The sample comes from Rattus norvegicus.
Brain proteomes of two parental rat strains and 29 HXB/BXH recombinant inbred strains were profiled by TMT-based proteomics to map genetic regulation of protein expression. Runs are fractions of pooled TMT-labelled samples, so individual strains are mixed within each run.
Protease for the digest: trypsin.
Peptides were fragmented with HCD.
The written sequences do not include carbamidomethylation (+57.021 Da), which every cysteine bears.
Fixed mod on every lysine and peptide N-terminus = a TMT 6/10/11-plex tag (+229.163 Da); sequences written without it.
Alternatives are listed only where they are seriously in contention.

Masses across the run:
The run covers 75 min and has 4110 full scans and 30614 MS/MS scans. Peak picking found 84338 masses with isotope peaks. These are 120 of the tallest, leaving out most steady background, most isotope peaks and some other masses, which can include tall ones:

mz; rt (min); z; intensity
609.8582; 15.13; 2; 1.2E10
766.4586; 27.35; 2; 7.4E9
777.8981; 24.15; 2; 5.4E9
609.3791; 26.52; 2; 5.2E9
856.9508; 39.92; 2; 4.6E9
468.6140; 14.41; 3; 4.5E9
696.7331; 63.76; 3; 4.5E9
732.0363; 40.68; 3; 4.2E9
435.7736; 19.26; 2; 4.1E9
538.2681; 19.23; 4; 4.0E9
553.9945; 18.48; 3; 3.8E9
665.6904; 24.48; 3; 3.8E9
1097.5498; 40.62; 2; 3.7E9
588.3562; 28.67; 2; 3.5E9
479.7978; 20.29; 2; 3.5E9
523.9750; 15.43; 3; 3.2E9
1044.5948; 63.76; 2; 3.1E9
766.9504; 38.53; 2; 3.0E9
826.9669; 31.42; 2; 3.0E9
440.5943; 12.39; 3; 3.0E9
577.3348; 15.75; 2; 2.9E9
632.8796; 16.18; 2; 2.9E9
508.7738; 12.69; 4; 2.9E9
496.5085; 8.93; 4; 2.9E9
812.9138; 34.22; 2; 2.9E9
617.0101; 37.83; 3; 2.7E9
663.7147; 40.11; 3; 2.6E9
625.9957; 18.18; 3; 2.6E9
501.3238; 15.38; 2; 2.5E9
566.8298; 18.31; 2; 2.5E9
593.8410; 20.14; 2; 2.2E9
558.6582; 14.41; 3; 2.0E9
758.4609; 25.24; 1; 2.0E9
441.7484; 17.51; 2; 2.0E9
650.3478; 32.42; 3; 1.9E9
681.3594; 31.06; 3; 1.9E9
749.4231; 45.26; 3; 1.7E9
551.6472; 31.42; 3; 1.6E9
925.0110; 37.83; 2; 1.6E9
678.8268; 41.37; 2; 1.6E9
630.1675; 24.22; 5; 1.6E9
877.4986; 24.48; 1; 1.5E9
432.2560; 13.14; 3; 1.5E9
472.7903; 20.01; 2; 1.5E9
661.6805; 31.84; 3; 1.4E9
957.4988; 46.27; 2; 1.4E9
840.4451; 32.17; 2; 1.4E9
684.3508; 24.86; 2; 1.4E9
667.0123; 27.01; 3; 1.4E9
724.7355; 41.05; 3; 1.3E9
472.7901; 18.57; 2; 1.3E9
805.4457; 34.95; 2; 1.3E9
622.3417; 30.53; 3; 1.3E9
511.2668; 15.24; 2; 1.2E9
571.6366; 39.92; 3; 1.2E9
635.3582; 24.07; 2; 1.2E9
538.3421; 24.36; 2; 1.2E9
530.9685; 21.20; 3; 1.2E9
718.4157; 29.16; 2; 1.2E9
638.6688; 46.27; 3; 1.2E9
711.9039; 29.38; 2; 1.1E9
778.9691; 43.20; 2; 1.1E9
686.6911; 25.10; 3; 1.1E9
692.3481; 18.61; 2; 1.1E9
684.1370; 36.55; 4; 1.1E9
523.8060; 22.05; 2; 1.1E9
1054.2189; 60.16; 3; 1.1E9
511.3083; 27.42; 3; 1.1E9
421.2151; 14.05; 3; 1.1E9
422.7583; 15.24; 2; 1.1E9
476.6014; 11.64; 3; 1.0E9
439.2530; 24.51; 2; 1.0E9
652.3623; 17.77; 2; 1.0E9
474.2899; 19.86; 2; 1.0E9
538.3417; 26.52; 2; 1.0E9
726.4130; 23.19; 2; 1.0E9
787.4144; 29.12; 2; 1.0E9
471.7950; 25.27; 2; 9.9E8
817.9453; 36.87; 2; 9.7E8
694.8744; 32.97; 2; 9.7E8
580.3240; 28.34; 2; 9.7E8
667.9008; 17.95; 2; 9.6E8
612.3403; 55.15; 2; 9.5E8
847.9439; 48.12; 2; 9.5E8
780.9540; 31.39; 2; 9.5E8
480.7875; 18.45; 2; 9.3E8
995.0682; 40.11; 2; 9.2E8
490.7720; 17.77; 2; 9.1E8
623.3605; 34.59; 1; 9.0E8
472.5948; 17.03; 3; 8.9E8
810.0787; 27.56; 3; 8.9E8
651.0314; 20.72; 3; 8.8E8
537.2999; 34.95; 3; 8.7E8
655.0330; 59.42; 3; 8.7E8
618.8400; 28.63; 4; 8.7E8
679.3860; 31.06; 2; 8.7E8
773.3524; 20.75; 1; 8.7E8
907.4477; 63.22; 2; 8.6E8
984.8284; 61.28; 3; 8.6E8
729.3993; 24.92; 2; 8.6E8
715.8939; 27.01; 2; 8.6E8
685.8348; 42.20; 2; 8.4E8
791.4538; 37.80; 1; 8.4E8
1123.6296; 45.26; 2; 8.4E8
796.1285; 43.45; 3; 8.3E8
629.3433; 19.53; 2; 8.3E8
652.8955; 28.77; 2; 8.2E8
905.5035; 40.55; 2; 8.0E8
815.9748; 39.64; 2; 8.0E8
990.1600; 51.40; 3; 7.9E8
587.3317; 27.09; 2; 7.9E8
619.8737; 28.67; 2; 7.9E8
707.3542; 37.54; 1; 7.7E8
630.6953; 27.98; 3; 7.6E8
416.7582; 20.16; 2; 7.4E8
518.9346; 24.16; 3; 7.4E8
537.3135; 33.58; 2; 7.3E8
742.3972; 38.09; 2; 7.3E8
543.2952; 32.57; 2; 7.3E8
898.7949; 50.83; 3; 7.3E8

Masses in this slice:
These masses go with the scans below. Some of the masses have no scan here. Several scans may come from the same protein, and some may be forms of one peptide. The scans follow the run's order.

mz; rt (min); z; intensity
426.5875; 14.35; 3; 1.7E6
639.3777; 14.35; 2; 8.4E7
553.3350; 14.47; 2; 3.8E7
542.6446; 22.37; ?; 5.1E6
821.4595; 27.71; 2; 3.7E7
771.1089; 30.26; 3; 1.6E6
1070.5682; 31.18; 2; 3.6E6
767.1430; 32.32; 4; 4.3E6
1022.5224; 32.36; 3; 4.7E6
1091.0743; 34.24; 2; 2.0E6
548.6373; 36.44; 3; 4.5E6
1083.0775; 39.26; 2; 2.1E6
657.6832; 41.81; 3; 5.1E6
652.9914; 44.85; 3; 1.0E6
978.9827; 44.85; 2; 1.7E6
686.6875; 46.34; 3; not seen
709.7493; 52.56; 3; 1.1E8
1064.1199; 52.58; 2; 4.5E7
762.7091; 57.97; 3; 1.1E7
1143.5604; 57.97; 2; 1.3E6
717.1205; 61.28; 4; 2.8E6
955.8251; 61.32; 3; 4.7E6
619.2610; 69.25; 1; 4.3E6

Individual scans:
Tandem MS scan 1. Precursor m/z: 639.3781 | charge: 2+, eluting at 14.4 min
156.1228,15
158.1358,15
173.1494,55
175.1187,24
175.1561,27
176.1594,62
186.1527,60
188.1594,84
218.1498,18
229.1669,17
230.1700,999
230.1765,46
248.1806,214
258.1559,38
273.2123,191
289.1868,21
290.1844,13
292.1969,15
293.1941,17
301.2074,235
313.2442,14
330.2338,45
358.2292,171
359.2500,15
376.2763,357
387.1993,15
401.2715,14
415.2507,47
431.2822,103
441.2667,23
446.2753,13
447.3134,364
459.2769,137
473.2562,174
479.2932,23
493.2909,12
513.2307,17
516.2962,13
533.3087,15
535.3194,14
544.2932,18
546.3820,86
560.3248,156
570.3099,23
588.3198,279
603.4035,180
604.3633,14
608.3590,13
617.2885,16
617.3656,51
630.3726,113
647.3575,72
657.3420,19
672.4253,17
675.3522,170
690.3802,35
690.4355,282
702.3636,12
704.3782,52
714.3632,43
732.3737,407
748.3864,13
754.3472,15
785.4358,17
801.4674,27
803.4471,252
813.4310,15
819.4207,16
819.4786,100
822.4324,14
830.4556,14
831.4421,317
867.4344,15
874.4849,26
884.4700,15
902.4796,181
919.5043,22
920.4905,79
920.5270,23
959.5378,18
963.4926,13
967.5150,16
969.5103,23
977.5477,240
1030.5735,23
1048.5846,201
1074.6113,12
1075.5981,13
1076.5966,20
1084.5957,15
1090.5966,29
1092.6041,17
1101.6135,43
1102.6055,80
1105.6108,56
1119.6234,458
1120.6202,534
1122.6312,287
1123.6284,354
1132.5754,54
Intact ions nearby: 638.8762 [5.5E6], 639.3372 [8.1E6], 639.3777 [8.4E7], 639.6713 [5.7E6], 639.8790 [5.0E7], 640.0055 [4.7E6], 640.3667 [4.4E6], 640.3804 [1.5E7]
Interpreted peaks: 230.1700 [tag ion], 273.2123 [a1], 301.2074 [b1], 330.2338 [a2], 358.2292 [b2], 359.2500 [y1-NH3], 376.2763 [y1], 431.2822 [a3], 441.2667 [b3-H2O], 447.3134 [y2], 459.2769 [b3], 546.3820 [y3], 560.3248 [a4], 570.3099 [b4-H2O], 588.3198 [b4], 603.4035 [y4], 630.3726 [p-H2O(2+)], 647.3575 [a5], 657.3420 [b5-H2O], 672.4253 [y5-H2O], 675.3522 [b5], 690.4355 [y5], 704.3782 [a6], 714.3632 [b6-H2O], 732.3737 [b6], 801.4674 [y6-H2O], 803.4471 [a7], 813.4310 [b7-H2O], 819.4786 [y6], 831.4421 [b7], 874.4849 [a8], 884.4700 [b8-H2O], 902.4796 [b8], 920.5270 [y7], 959.5378 [y8-H2O], 977.5477 [y8]
Leading candidate: AGTESGVAK
Est. probability: 99%

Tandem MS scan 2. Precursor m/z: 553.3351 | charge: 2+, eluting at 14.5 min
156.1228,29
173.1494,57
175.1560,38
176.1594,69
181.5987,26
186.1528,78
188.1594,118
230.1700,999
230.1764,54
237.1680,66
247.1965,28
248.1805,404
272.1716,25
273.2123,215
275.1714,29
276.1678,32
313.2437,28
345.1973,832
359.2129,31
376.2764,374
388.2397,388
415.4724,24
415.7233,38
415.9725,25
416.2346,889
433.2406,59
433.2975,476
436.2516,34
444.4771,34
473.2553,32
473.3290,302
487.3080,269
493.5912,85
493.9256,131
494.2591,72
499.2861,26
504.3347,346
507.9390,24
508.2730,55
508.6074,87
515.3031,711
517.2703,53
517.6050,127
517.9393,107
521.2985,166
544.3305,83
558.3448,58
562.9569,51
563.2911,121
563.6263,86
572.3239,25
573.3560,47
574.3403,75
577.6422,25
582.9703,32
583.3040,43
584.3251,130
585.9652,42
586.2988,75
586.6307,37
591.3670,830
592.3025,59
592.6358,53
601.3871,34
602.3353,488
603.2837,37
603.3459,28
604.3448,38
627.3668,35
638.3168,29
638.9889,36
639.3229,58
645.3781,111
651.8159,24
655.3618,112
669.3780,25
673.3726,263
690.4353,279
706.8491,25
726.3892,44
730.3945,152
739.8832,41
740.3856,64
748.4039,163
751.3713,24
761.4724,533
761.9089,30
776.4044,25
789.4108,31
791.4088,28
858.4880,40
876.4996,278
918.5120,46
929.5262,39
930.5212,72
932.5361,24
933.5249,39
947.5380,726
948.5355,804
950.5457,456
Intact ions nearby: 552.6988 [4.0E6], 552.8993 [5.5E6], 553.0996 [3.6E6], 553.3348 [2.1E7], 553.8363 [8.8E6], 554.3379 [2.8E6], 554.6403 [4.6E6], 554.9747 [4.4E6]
Interpreted peaks: 230.1700 [tag ion], 345.1973 [b1], 376.2764 [y1], 388.2397 [a2], 416.2346 [b2], 433.2975 [y2], 487.3080 [a3], 504.3347 [y3], 515.3031 [b3], 544.3305 [p-H2O(2+)], 573.3560 [y4-H2O], 574.3403 [y4-NH3], 584.3251 [b4-H2O], 591.3670 [y4], 602.3353 [b4], 645.3781 [a5], 655.3618 [b5-H2O], 673.3726 [b5], 690.4353 [y5], 730.3945 [b6], 761.4724 [y6]
Leading candidate: DAVSAGK
Est. probability: 99%

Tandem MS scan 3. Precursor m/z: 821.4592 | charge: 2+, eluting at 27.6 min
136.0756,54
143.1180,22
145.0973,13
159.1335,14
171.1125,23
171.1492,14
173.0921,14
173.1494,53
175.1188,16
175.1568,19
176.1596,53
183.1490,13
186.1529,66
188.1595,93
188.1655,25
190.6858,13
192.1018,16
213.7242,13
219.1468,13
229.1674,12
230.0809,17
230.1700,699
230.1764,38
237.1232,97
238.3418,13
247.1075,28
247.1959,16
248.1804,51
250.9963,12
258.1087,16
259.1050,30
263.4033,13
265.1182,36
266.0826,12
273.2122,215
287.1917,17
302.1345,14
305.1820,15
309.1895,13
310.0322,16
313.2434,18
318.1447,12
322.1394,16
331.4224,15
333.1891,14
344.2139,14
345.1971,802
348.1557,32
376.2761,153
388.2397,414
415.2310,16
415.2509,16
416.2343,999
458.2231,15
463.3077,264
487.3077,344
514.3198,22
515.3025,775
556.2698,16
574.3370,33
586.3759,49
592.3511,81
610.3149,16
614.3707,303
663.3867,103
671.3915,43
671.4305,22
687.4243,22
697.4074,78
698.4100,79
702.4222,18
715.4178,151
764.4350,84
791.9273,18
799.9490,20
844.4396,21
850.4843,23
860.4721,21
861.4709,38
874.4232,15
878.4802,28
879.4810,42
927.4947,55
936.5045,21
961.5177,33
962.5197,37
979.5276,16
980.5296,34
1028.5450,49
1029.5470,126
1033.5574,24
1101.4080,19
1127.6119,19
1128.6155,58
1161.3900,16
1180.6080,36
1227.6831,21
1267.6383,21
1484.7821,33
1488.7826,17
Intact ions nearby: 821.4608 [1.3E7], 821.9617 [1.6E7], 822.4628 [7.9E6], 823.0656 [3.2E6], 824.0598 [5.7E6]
Interpreted peaks: 136.0756 [imm. Y], 143.1180 [int(AV-CO)], 145.0973 [int(TA-CO)], 171.1125 [int(AV)], 173.0921 [int(TA)], 230.1700 [tag ion], 237.1232 [int(TY-CO)], 247.1075 [int(TY-H2O)], 265.1182 [int(TY)], 302.1345 [int(TAE)], 345.1971 [b1], 376.2761 [y1], 388.2397 [a2], 416.2343 [b2], 463.3077 [y2], 487.3077 [a3], 515.3025 [b3], 574.3370 [y3-H2O], 586.3759 [a4], 592.3511 [y3], 614.3707 [b4], 663.3867 [y4], 687.4243 [a5], 697.4074 [b5-H2O], 715.4178 [b5], 764.4350 [y5], 850.4843 [a6], 860.4721 [b6-H2O], 878.4802 [b6], 927.4947 [y6], 961.5177 [b7-H2O], 962.5197 [b7-H2O iso1], 979.5276 [b7], 1028.5450 [y7], 1127.6119 [y8]
Leading candidate: DAVVTYTAESK
Est. probability: 99%

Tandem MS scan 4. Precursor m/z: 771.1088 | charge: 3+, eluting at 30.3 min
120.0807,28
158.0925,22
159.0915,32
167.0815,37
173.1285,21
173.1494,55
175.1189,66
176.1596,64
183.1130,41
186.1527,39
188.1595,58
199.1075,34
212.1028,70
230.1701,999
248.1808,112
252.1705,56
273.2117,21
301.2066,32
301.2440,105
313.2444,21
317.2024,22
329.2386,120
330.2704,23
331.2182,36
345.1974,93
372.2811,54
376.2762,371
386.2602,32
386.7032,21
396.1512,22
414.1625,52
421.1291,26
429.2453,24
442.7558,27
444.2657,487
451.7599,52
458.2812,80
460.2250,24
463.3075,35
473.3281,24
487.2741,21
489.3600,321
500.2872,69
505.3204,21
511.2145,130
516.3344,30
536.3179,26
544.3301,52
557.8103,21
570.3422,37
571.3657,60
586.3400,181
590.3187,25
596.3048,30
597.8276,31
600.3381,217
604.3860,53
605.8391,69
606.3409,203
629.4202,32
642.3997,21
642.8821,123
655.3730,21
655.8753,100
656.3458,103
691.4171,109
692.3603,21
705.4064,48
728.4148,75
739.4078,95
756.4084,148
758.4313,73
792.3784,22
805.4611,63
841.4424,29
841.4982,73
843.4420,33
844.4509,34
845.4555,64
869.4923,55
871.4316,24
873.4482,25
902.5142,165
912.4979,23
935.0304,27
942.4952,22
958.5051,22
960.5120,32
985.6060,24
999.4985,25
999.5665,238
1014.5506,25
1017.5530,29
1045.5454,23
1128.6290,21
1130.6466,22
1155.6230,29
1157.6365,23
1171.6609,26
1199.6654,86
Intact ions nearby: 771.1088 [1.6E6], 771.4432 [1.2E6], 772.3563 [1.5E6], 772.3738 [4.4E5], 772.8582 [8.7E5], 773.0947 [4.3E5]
Interpreted peaks: 230.1701 [tag ion], 301.2440 [a1], 329.2386 [b1], 376.2762 [y1], 414.1625 [int(PNSD)], 442.7558 [y6-H2O(2+)], 444.2657 [b2], 451.7599 [y6(2+)], 489.3600 [y2], 500.2872 [y7(2+)], 511.2145 [int(PPNSD)], 544.3301 [int(KGE)], 570.3422 [int(PDK)], 600.3381 [b7(2+)], 604.3860 [y3], 656.3458 [b4], 691.4171 [y4], 705.4064 [b9(2+)], 756.4084 [int(PDKGE)], 805.4611 [y5], 869.4923 [int(PDKGEL)], 902.5142 [y6], 999.5665 [y7], 1199.6654 [b7]
Leading candidate: VDPDKGELPPNSDIK
Est. probability: 99%

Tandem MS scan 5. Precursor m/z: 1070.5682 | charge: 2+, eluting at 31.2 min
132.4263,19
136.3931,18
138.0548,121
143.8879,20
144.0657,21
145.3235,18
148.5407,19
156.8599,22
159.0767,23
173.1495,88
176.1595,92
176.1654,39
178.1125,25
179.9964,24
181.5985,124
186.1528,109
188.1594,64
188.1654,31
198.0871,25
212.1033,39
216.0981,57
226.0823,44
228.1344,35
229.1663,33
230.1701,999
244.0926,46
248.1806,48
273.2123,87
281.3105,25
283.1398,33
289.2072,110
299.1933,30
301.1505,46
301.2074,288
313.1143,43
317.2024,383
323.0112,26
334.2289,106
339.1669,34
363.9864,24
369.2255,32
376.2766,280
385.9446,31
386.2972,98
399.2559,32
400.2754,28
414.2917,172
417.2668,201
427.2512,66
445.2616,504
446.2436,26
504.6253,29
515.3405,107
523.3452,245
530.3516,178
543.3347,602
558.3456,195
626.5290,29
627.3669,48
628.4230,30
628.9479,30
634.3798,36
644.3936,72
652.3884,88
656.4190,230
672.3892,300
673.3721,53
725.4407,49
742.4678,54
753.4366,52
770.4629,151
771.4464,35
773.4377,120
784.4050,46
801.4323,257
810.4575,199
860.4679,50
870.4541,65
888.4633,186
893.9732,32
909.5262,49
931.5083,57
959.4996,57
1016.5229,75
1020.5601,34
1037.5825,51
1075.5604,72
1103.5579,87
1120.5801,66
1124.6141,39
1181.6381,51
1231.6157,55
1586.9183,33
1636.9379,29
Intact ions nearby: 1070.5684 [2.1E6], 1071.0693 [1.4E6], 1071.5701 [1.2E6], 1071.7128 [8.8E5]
Interpreted peaks: 159.0767 [int(SA)], 198.0871 [int(SQ-H2O)], 216.0981 [int(SQ)], 226.0823 [int(NE-H2O)], 228.1344 [int(LN)], 230.1701 [tag ion], 244.0926 [int(NE)], 289.2072 [a1], 317.2024 [b1], 376.2766 [y1], 417.2668 [a2], 427.2512 [b2-H2O], 445.2616 [b2], 523.3452 [y2], 530.3516 [a3], 558.3456 [b3], 634.3798 [y3-H2O], 644.3936 [a4], 652.3884 [y3], 672.3892 [b4], 753.4366 [y4], 773.4377 [a5], 784.4050 [b5-NH3], 801.4323 [b5], 810.4575 [y5], 860.4679 [a6], 870.4541 [b6-H2O], 888.4633 [b6], 909.5262 [y6], 931.5083 [a7], 959.4996 [b7], 1016.5229 [b8], 1020.5601 [y7-NH3], 1037.5825 [y7], 1075.5604 [a9], 1103.5579 [b9], 1124.6141 [y8], 1181.6381 [y9], 1231.6157 [b10]
Leading candidate: SQLNESAGSQVGTEFK
Est. probability: 99%

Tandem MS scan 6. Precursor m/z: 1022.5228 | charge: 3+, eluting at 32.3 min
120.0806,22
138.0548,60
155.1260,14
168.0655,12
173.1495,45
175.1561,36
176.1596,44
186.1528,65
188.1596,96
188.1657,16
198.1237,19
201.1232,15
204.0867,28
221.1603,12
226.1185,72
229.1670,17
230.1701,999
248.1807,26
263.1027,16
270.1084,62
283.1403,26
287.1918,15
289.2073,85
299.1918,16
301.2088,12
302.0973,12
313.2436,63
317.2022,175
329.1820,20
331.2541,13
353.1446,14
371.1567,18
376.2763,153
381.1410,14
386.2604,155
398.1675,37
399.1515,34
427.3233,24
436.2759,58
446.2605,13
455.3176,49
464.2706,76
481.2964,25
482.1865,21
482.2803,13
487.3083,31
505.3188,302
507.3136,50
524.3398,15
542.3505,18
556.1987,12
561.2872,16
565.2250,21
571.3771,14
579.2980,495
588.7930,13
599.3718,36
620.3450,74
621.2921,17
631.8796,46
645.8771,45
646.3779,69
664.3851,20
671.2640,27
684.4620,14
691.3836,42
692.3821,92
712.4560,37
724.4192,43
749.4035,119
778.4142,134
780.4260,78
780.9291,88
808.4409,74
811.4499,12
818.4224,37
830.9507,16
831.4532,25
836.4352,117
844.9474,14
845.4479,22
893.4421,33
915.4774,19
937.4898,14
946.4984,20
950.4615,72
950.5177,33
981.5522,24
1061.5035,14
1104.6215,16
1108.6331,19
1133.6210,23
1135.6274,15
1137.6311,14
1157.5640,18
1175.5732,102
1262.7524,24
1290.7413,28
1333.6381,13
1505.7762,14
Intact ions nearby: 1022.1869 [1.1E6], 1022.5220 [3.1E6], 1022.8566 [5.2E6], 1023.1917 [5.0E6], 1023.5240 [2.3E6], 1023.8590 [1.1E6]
Interpreted peaks: 120.0806 [imm. F], 198.1237 [int(PQ-CO)], 226.1185 [int(PQ)], 230.1701 [tag ion], 263.1027 [int(FD)], 270.1084 [int(PGD)], 283.1403 [int(PQG)], 289.2073 [a1], 302.0973 [int(GDE)], 317.2022 [b1], 376.2763 [y1], 398.1675 [int(PQGD)], 399.1515 [int(PGDE)], 427.3233 [int(PK-CO)], 436.2759 [a2], 446.2605 [b2-H2O], 455.3176 [int(PK)], 464.2706 [b2], 487.3083 [y2-H2O], 505.3188 [y2], 524.3398 [int(SPK-H2O)], 542.3505 [int(SPK)], 561.2872 [b3-H2O], 579.2980 [b3], 599.3718 [int(GSPK)], 620.3450 [y3], 645.8771 [b8(2+)], 646.3779 [b8(2+) iso1], 664.3851 [a4], 691.3836 [y4], 692.3821 [b4], 724.4192 [int(PKPGD)], 749.4035 [b5], 778.4142 [y5], 780.4260 [b11(2+)], 780.9291 [b11(2+) iso1], 808.4409 [a6], 818.4224 [b6-H2O], 836.4352 [b6], 844.9474 [b12(2+)], 845.4479 [b12(2+) iso1], 893.4421 [y6], 915.4774 [b7-H2O], 937.4898 [b14-NH3(2+)], 950.4615 [y7], 1061.5035 [y8-NH3], 1157.5640 [y9-H2O], 1175.5732 [y9], 1262.7524 [a8], 1290.7413 [b8]
Leading candidate: SFDLGSPKPGDETTPQGDSADEK
Est. probability: 99%

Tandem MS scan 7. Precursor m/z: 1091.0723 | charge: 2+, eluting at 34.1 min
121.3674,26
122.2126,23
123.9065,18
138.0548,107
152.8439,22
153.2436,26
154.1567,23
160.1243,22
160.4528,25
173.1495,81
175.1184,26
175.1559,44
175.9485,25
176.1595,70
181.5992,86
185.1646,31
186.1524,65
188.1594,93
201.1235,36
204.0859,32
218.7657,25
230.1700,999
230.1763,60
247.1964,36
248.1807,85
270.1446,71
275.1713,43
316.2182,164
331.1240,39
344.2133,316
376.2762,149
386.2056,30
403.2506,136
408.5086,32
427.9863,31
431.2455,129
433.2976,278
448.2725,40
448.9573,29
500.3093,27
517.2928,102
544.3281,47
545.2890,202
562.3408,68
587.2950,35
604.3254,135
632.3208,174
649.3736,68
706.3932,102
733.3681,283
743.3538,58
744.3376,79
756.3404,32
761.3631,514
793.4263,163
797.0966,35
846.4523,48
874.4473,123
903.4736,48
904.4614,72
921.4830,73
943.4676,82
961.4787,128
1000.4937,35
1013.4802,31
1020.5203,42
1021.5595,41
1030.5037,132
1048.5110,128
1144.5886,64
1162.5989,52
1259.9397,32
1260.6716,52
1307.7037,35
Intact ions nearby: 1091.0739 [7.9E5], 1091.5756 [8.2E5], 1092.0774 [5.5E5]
Interpreted peaks: 201.1235 [int(IS)], 230.1700 [tag ion], 316.2182 [a1], 331.1240 [int(NSE)], 344.2133 [b1], 376.2762 [y1], 403.2506 [a2], 431.2455 [b2], 433.2976 [y2], 517.2928 [a3], 544.3281 [y3-H2O], 545.2890 [b3], 562.3408 [y3], 604.3254 [a4], 632.3208 [b4], 649.3736 [y4], 706.3932 [y5], 733.3681 [a5], 743.3538 [b5-H2O], 744.3376 [b5-NH3], 761.3631 [b5], 793.4263 [y6], 846.4523 [a6], 874.4473 [b6], 903.4736 [y7-H2O], 904.4614 [y7-NH3], 921.4830 [y7], 943.4676 [b7-H2O], 961.4787 [b7], 1020.5203 [a8], 1030.5037 [b8-H2O], 1048.5110 [b8], 1260.6716 [b10], 1307.7037 [y11]
Leading candidate: NSNSEISSIVQSGSEGK
Est. probability: 99%

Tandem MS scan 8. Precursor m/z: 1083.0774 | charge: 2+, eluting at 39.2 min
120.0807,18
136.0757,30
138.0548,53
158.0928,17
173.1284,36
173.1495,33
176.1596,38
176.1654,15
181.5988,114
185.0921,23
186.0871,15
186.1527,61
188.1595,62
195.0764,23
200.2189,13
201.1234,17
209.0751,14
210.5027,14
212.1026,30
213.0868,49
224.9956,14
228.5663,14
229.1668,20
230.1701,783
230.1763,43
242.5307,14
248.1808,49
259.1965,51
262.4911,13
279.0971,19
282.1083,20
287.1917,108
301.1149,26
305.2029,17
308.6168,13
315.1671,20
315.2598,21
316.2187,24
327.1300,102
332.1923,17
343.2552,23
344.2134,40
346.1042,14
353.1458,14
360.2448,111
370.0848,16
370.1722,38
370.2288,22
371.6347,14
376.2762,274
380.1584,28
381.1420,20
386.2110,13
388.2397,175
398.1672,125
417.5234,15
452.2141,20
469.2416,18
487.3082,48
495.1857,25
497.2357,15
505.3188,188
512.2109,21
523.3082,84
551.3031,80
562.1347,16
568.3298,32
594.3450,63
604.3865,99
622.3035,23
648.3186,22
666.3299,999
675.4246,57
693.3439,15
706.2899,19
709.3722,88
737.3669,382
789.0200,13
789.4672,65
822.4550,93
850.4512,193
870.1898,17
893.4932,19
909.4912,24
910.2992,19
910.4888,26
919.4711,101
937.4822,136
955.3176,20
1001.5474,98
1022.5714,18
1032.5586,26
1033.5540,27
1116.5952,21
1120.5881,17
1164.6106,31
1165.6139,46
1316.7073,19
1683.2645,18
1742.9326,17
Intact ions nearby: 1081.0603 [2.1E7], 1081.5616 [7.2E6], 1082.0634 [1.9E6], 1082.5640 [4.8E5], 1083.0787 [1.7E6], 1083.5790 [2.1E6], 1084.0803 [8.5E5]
Interpreted peaks: 136.0757 [imm. Y], 158.0928 [int(NA-CO)], 173.1284 [int(IS-CO)], 185.0921 [int(PD-CO)], 186.0871 [int(NA)], 201.1234 [int(IS)], 212.1026 [int(NP)], 213.0868 [int(PD)], 230.1701 [tag ion], 259.1965 [a1], 279.0971 [int(YD)], 287.1917 [b1], 301.1149 [int(DNA)], 315.1671 [int(SLN)], 327.1300 [int(NPD)], 360.2448 [a2], 370.2288 [b2-H2O], 376.2762 [y1], 388.2397 [b2], 398.1672 [int(PDNA)], 487.3082 [y2-H2O], 497.2357 [int(PDNAV)], 505.3188 [y2], 523.3082 [a3], 551.3031 [b3], 604.3865 [y3], 648.3186 [b4-H2O], 666.3299 [b4], 675.4246 [y4], 709.3722 [a5], 737.3669 [b5], 789.4672 [y5], 822.4550 [a6], 850.4512 [b6], 909.4912 [a7], 910.4888 [a7 iso1], 919.4711 [b7-H2O], 937.4822 [b7], 1001.5474 [y7], 1032.5586 [b8-H2O], 1033.5540 [b8-H2O iso1], 1164.6106 [b9]
Leading candidate: GTYDAISLNPDNAVEK
Est. probability: 99%

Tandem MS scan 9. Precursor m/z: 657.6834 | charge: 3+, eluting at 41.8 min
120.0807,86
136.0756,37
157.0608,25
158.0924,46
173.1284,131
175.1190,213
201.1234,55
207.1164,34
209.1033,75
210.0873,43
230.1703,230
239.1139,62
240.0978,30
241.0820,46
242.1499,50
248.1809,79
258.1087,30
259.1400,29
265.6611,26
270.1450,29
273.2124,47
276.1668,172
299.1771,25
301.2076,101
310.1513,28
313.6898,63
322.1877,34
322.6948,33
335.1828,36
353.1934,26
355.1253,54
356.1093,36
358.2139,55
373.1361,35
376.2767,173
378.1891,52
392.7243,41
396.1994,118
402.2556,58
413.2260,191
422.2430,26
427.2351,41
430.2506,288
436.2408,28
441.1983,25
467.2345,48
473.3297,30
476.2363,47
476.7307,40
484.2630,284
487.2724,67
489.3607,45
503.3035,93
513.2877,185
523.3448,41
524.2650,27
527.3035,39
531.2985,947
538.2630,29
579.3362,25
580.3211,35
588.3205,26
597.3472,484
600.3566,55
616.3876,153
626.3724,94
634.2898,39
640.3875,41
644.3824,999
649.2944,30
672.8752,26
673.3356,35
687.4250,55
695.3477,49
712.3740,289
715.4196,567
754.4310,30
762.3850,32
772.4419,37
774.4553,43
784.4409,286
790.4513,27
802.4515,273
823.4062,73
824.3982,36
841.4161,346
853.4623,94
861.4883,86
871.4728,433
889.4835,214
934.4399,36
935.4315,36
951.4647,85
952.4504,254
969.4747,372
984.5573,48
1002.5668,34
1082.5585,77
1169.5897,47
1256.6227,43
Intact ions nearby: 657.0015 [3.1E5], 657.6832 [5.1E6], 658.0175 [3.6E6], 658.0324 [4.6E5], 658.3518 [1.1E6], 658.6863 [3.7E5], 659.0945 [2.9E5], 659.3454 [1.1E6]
Interpreted peaks: 158.0924 [y1-NH3], 173.1284 [int(SL-CO)], 175.1190 [y1], 201.1234 [int(SL)], 207.1164 [y3(2+)], 209.1033 [int(AH)], 230.1703 [tag ion], 239.1139 [int(HT)], 240.0978 [int(QE-H2O)], 242.1499 [int(LQ)], 258.1087 [int(QE)], 259.1400 [y2-NH3], 273.2124 [a1], 276.1668 [y2], 299.1771 [y5(2+)], 301.2076 [b1], 310.1513 [int(AHT)], 322.1877 [int(LAH)], 355.1253 [int(QED-H2O)], 373.1361 [int(QED)], 396.1994 [y3-NH3], 402.2556 [a2], 413.2260 [y3], 430.2506 [b2], 467.2345 [y4-NH3], 476.2363 [y8-H2O(2+)], 476.7307 [y8-NH3(2+)], 484.2630 [y4], 503.3035 [a3], 513.2877 [b3-H2O], 531.2985 [b3], 579.3362 [y5-H2O], 580.3211 [y5-NH3], 597.3472 [y5], 616.3876 [a4], 626.3724 [b4-H2O], 644.3824 [b4], 687.4250 [a5], 695.3477 [y6-NH3], 712.3740 [y6], 715.4196 [b5], 774.4553 [a6], 784.4409 [b6-H2O], 802.4515 [b6], 823.4062 [y7-H2O], 824.3982 [y7-NH3], 841.4161 [y7], 861.4883 [a7], 871.4728 [b7-H2O], 889.4835 [b7], 951.4647 [y8-H2O], 952.4504 [y8-NH3], 969.4747 [y8], 984.5573 [b8-H2O], 1002.5668 [b8], 1082.5585 [y9], 1169.5897 [y10], 1256.6227 [y11]
Leading candidate: AETLASSLQEDLAHTR
Est. probability: 99%

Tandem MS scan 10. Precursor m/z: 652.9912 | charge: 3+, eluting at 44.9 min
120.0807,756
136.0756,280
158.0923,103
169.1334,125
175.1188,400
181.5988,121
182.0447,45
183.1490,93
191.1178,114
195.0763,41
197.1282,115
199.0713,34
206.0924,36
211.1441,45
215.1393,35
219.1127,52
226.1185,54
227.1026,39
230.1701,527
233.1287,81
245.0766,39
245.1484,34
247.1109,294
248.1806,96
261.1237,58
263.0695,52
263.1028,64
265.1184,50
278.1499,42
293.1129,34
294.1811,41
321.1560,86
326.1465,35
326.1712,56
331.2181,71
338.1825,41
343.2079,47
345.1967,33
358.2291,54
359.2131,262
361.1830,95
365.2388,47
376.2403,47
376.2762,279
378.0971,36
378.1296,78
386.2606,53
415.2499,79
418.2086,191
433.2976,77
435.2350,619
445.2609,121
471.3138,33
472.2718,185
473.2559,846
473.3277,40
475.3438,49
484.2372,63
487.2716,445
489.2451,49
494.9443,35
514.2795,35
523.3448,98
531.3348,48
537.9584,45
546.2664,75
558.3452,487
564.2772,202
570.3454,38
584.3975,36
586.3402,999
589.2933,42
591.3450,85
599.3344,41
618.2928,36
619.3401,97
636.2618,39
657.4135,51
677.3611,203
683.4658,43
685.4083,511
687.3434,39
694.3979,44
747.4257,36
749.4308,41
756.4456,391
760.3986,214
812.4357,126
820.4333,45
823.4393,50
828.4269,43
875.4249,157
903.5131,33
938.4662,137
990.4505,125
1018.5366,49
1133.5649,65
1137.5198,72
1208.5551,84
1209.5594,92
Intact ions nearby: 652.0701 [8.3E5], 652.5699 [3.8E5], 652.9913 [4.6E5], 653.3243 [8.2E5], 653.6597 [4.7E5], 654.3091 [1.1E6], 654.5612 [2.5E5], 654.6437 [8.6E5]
Interpreted peaks: 120.0807 [imm. F], 136.0756 [imm. Y], 158.0923 [y1-NH3], 175.1188 [y1], 191.1178 [int(AF-CO)], 219.1127 [int(AF)], 227.1026 [int(EP)], 230.1701 [tag ion], 233.1287 [int(PY-CO)], 261.1237 [int(PY)], 263.0695 [int(DM[Oxidation])], 263.1028 [int(FD)], 321.1560 [y2-NH3], 331.2181 [a1], 338.1825 [y2], 359.2131 [b1], 378.0971 [int(DDM[Oxidation])], 378.1296 [int(FDD)], 418.2086 [y3-NH3], 435.2350 [y3], 445.2609 [a2], 473.2559 [b2], 546.2664 [y4-H2O], 558.3452 [a3], 564.2772 [y4], 586.3402 [b3], 657.4135 [a4], 677.3611 [y5], 685.4083 [b4], 756.4456 [b5], 760.3986 [y6-CH4SO], 875.4249 [y7-CH4SO], 903.5131 [b6], 990.4505 [y8-CH4SO], 1018.5366 [b7], 1133.5649 [b8], 1137.5198 [y9-CH4SO], 1208.5551 [y10-CH4SO], 1209.5594 [y10-CH4SO iso1]
Leading candidate: ENIVAFDDM[Oxidation]IEPYR
Est. probability: 99%

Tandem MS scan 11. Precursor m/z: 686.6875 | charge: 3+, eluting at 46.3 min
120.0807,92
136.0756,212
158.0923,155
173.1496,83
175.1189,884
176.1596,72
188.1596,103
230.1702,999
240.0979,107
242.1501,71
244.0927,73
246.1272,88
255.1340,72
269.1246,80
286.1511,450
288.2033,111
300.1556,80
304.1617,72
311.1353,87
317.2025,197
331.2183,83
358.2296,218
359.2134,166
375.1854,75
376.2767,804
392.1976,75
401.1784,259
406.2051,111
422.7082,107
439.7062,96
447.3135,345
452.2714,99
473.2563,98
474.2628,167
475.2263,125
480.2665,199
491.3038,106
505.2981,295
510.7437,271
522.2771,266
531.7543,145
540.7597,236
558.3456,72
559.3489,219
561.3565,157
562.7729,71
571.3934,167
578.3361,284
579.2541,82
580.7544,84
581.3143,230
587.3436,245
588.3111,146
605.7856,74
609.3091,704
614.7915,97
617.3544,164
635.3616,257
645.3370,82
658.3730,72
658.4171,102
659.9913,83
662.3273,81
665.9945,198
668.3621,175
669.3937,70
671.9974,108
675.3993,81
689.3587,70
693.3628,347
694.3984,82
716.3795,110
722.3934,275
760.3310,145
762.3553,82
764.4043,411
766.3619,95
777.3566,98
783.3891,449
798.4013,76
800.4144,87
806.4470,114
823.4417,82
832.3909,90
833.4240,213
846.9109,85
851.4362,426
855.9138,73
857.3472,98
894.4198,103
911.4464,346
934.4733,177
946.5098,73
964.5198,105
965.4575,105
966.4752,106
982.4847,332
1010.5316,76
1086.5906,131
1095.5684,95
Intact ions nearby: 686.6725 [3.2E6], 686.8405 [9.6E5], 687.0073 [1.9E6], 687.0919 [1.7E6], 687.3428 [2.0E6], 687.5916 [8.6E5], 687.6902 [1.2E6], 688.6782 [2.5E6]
Interpreted peaks: 136.0756 [imm. Y], 230.1702 [tag ion], 331.2183 [a1], 359.2134 [b1], 376.2767 [y1], 475.2263 [y6-NH3(2+)], 491.3038 [y2], 522.2771 [b2], 578.3361 [y3], 617.3544 [b3-H2O], 635.3616 [b3], 693.3628 [y4], 764.4043 [b4], 806.4470 [y5], 823.4417 [a5], 833.4240 [b5-H2O], 851.4362 [b5], 946.5098 [b6-H2O], 964.5198 [b6], 966.4752 [y6]
Leading candidate: EYLESLQCLDSDK
Est. probability: 99%

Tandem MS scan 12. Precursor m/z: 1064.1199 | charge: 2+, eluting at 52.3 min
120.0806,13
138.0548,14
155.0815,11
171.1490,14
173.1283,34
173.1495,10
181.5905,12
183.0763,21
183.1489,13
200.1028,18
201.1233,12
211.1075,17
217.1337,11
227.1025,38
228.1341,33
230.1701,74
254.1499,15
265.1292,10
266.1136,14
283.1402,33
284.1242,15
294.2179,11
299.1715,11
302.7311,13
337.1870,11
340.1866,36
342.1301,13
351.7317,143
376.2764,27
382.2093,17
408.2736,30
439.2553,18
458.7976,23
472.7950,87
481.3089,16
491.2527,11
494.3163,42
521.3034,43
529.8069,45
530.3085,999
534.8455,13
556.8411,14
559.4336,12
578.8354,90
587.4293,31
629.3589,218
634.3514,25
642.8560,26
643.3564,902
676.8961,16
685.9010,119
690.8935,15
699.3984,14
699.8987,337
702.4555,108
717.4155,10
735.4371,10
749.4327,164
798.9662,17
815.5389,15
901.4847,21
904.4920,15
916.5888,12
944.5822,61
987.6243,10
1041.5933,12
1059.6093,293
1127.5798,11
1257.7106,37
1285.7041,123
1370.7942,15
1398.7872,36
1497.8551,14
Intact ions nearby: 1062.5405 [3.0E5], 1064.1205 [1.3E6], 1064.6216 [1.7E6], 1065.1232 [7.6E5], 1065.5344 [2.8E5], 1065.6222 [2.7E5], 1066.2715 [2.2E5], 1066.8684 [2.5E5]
Interpreted peaks: 173.1283 [int(TV-CO)], 200.1028 [int(QA)], 201.1233 [int(TV)], 227.1025 [int(PE)], 228.1341 [int(VQ)], 230.1701 [tag ion], 299.1715 [int(VQA)], 340.1866 [int(PEI)], 342.1301 [int(EDP)], 439.2553 [int(PEIV)], 559.4336 [a1], 587.4293 [b1], 634.3514 [b7-H2O(2+)], 643.3564 [b7(2+)], 690.8935 [b8-H2O(2+)], 699.8987 [b8(2+)], 702.4555 [b2], 749.4327 [b9(2+)], 798.9662 [b10(2+)], 815.5389 [b3], 916.5888 [a4], 944.5822 [b4], 1041.5933 [b5-H2O], 1059.6093 [b5], 1257.7106 [a7], 1285.7041 [b7], 1370.7942 [a8], 1398.7872 [b8], 1497.8551 [b9]
Leading candidate: KDIEDPEIVVQATVL
Est. probability: 99%

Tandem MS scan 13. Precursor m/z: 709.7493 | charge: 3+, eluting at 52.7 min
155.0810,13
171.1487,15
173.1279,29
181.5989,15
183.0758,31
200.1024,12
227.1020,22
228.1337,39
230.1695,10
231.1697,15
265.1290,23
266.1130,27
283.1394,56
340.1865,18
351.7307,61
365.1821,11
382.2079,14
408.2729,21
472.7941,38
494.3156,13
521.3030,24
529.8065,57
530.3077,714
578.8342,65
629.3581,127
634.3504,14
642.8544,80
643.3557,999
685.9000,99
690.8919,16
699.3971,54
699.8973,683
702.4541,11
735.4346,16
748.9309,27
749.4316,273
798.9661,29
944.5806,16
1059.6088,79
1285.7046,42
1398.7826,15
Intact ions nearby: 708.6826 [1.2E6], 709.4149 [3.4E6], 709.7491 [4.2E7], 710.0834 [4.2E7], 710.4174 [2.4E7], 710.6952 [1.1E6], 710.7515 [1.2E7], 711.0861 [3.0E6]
Same neutral mass as scan 12, at another charge and at about the same time. The peaks in common include that scan's b4, b5, b7, b7(2+), b8, b8(2+), b9(2+) and b10(2+).
Interpreted peaks: 200.1024 [int(QA)], 227.1020 [int(PE)], 228.1337 [int(VQ)], 230.1695 [tag ion], 231.1697 [y2], 340.1865 [int(PEI)], 351.7307 [b2(2+)], 408.2729 [b3(2+)], 472.7941 [b4(2+)], 521.3030 [b5-H2O(2+)], 530.3077 [b5(2+)], 578.8342 [b6(2+)], 634.3504 [b7-H2O(2+)], 643.3557 [b7(2+)], 690.8919 [b8-H2O(2+)], 699.8973 [b8(2+)], 702.4541 [b2], 749.4316 [b9(2+)], 798.9661 [b10(2+)], 944.5806 [b4], 1059.6088 [b5], 1285.7046 [b7], 1398.7826 [b8]
Leading candidate: KDIEDPEIVVQATVL
Est. probability: 99%

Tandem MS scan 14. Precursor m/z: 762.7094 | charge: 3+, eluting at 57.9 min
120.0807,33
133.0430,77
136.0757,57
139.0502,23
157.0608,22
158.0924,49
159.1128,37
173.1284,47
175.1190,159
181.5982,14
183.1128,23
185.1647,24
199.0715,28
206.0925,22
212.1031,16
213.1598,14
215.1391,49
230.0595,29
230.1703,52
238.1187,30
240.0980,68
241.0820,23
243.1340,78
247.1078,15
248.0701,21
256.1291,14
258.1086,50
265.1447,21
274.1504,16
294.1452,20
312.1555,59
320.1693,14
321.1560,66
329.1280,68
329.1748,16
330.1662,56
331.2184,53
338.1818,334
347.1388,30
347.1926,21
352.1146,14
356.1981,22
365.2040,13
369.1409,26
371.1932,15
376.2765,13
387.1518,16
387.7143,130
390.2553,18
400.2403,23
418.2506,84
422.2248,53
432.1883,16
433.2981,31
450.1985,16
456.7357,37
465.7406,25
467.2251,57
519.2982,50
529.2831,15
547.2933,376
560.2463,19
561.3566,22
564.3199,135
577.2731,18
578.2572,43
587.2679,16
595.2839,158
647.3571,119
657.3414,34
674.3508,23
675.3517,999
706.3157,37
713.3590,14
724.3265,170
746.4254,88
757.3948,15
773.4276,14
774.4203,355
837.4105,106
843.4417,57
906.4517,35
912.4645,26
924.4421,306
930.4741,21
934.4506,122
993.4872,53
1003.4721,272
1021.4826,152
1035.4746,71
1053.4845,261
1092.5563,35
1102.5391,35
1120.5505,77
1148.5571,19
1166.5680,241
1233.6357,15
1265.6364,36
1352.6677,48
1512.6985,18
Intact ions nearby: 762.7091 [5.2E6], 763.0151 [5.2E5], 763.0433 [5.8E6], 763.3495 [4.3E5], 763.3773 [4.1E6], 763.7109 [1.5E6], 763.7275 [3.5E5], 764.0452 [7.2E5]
Interpreted peaks: 133.0430 [imm. C(cam)], 136.0757 [imm. Y], 158.0924 [y1-NH3], 175.1190 [y1], 185.1647 [int(VL-CO)], 213.1598 [int(VL)], 215.1391 [int(LE-CO)], 230.0595 [int(CS-H2O)], 230.1703 [tag ion], 240.0980 [int(EQ-H2O)], 243.1340 [int(LE)], 248.0701 [int(CS)], 258.1086 [int(EQ)], 312.1555 [int(LES-H2O)], 320.1693 [y2-H2O], 321.1560 [y2-NH3], 329.1280 [int(VCS-H2O)], 330.1662 [int(LES)], 331.2184 [b1], 338.1818 [y2], 347.1388 [int(VCS)], 369.1409 [int(EQE-H2O)], 371.1932 [int(LEQ)], 387.1518 [int(EQE)], 390.2553 [a2], 400.2403 [b2-H2O], 418.2506 [b2], 450.1985 [y3-NH3], 467.2251 [y3], 519.2982 [a3], 529.2831 [b3-H2O], 547.2933 [b3], 577.2731 [y4-H2O], 578.2572 [y4-NH3], 595.2839 [y4], 647.3571 [a4], 657.3414 [b4-H2O], 675.3517 [b4], 706.3157 [y5-H2O], 724.3265 [y5], 746.4254 [a5], 757.3948 [b5-NH3], 774.4203 [b5], 837.4105 [y6], 906.4517 [a6], 924.4421 [y7], 934.4506 [b6], 993.4872 [a7], 1003.4721 [b7-H2O], 1021.4826 [b7], 1035.4746 [y8-H2O], 1053.4845 [y8], 1092.5563 [a8], 1102.5391 [b8-H2O], 1120.5505 [b8], 1148.5571 [y9-H2O], 1166.5680 [y9], 1233.6357 [b9], 1265.6364 [y10], 1352.6677 [y11], 1512.6985 [y12]
Leading candidate: TSEQVCSVLESLEQEYR
Est. probability: 99%

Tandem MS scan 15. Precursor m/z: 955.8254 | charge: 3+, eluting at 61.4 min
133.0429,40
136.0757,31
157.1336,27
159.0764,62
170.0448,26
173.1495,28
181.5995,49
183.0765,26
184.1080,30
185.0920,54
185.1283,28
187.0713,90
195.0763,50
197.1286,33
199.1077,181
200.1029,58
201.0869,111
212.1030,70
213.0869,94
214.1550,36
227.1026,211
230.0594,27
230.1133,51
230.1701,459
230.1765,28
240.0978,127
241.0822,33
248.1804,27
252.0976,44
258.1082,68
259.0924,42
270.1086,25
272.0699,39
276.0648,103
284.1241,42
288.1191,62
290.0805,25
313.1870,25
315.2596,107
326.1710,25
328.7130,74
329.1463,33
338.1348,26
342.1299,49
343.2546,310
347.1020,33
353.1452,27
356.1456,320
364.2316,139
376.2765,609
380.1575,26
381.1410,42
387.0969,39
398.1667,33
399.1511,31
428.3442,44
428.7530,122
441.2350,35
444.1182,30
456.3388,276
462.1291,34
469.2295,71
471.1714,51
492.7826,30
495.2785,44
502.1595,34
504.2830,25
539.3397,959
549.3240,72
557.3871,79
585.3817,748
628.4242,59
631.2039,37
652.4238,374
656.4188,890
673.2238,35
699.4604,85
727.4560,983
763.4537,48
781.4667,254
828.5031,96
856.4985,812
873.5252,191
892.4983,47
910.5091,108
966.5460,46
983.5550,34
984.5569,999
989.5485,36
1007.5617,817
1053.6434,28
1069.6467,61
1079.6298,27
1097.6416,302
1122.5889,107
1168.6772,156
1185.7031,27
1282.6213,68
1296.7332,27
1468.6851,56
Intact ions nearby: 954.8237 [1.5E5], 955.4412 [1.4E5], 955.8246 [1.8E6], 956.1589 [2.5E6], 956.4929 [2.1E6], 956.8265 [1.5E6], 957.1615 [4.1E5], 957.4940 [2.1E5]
Interpreted peaks: 133.0429 [imm. C(cam)], 136.0757 [imm. Y], 157.1336 [int(LA-CO)], 159.0764 [int(TG)], 183.0765 [int(EA-H2O)], 185.0920 [int(DP-CO)], 185.1283 [int(LA)], 187.0713 [int(GE)], 199.1077 [int(PE-CO)], 200.1029 [int(AQ)], 201.0869 [int(EA)], 212.1030 [int(QT-H2O)], 213.0869 [int(DP)], 227.1026 [int(PE)], 230.1133 [int(QT)], 230.1701 [tag ion], 240.0978 [int(EQ-H2O)], 241.0822 [int(EE-H2O)], 258.1082 [int(EQ)], 259.0924 [int(EE)], 270.1086 [int(TGE-H2O)], 272.0699 [int(EC-H2O)], 276.0648 [int(CD)], 288.1191 [int(TGE)], 290.0805 [int(EC)], 313.1870 [int(QLA)], 315.2596 [a1], 329.1463 [int(AEQ)], 338.1348 [int(PEE-H2O)], 342.1299 [int(DPE)], 343.2546 [b1], 347.1020 [int(GEC)], 356.1456 [int(PEE)], 376.2765 [y1], 428.3442 [a2], 456.3388 [b2], 462.1291 [int(GECD)], 469.2295 [int(PEEI)], 471.1714 [int(DPEE)], 495.2785 [y6-H2O(2+)], 502.1595 [int(ECDP)], 504.2830 [y6(2+)], 539.3397 [y2], 557.3871 [a3], 585.3817 [b3], 628.4242 [a4], 652.4238 [y3], 656.4188 [b4], 699.4604 [a5], 727.4560 [b5], 763.4537 [y4-H2O], 781.4667 [y4], 828.5031 [a6], 856.4985 [b6], 892.4983 [y5-H2O], 910.5091 [y5], 966.5460 [b7-H2O], 984.5569 [b7], 989.5485 [y6-H2O], 1007.5617 [y6], 1069.6467 [a8], 1079.6298 [b8-H2O], 1097.6416 [b8], 1122.5889 [y7], 1168.6772 [b9], 1282.6213 [y8], 1296.7332 [b10], 1468.6851 [y10]
Leading candidate: LLEAAEQLAQTGECDPEEIYK
Est. probability: 99%

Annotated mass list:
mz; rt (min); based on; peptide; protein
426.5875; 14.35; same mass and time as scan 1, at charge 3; AGTESGVAK; Slc12a2
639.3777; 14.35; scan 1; AGTESGVAK; Slc12a2
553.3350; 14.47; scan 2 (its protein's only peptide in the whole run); DAVSAGK; Lamp5 (rests on one peptide)
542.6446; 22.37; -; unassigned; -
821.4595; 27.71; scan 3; DAVVTYTAESK; Slc12a2
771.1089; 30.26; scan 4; VDPDKGELPPNSDIK; Ranbp2
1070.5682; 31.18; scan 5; SQLNESAGSQVGTEFK; Ranbp2
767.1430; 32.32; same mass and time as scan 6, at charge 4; SFDLGSPKPGDETTPQGDSADEK; Kalrn
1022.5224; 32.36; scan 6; SFDLGSPKPGDETTPQGDSADEK; Kalrn
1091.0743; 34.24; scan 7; NSNSEISSIVQSGSEGK; Ranbp2
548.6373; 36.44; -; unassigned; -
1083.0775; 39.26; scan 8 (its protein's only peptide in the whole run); GTYDAISLNPDNAVEK; Eef1akmt2 (rests on one peptide)
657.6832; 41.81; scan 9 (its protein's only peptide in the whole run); AETLASSLQEDLAHTR; Specc1l (rests on one peptide)
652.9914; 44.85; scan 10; ENIVAFDDM[Oxidation]IEPYR; Slc12a2
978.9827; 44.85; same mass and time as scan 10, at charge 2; ENIVAFDDM[Oxidation]IEPYR; Slc12a2
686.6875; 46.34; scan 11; EYLESLQCLDSDK; Ranbp2
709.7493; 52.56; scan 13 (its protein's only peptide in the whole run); KDIEDPEIVVQATVL; Pdxk (rests on one peptide)
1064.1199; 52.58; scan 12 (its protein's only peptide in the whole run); KDIEDPEIVVQATVL; Pdxk (rests on one peptide)
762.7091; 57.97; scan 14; TSEQVCSVLESLEQEYR; Kalrn
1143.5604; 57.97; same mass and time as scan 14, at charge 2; TSEQVCSVLESLEQEYR; Kalrn
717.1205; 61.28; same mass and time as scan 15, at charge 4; LLEAAEQLAQTGECDPEEIYK; Kalrn
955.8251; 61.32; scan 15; LLEAAEQLAQTGECDPEEIYK; Kalrn
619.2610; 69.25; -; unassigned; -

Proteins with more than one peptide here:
- Scans 1, 3 and 10: 3 peptides of Solute carrier family 12 member 2 (Slc12a2, E9PTX9). These scans cover residues 115-123, 261-271 and 1090-1103 of its 1203 residues.
- Scans 4, 5, 7 and 11: 4 peptides of E3 SUMO-protein ligase RanBP2 (Ranbp2, A0A8I5YC36). These scans cover residues 213-225, 1701-1716 and 2431-2462 of its 3114 residues.
- Scans 6, 14 and 15: 3 peptides of Kalirin (Kalrn, P97924). These scans cover residues 579-599, 984-1000 and 1772-1794 of its 2959 residues.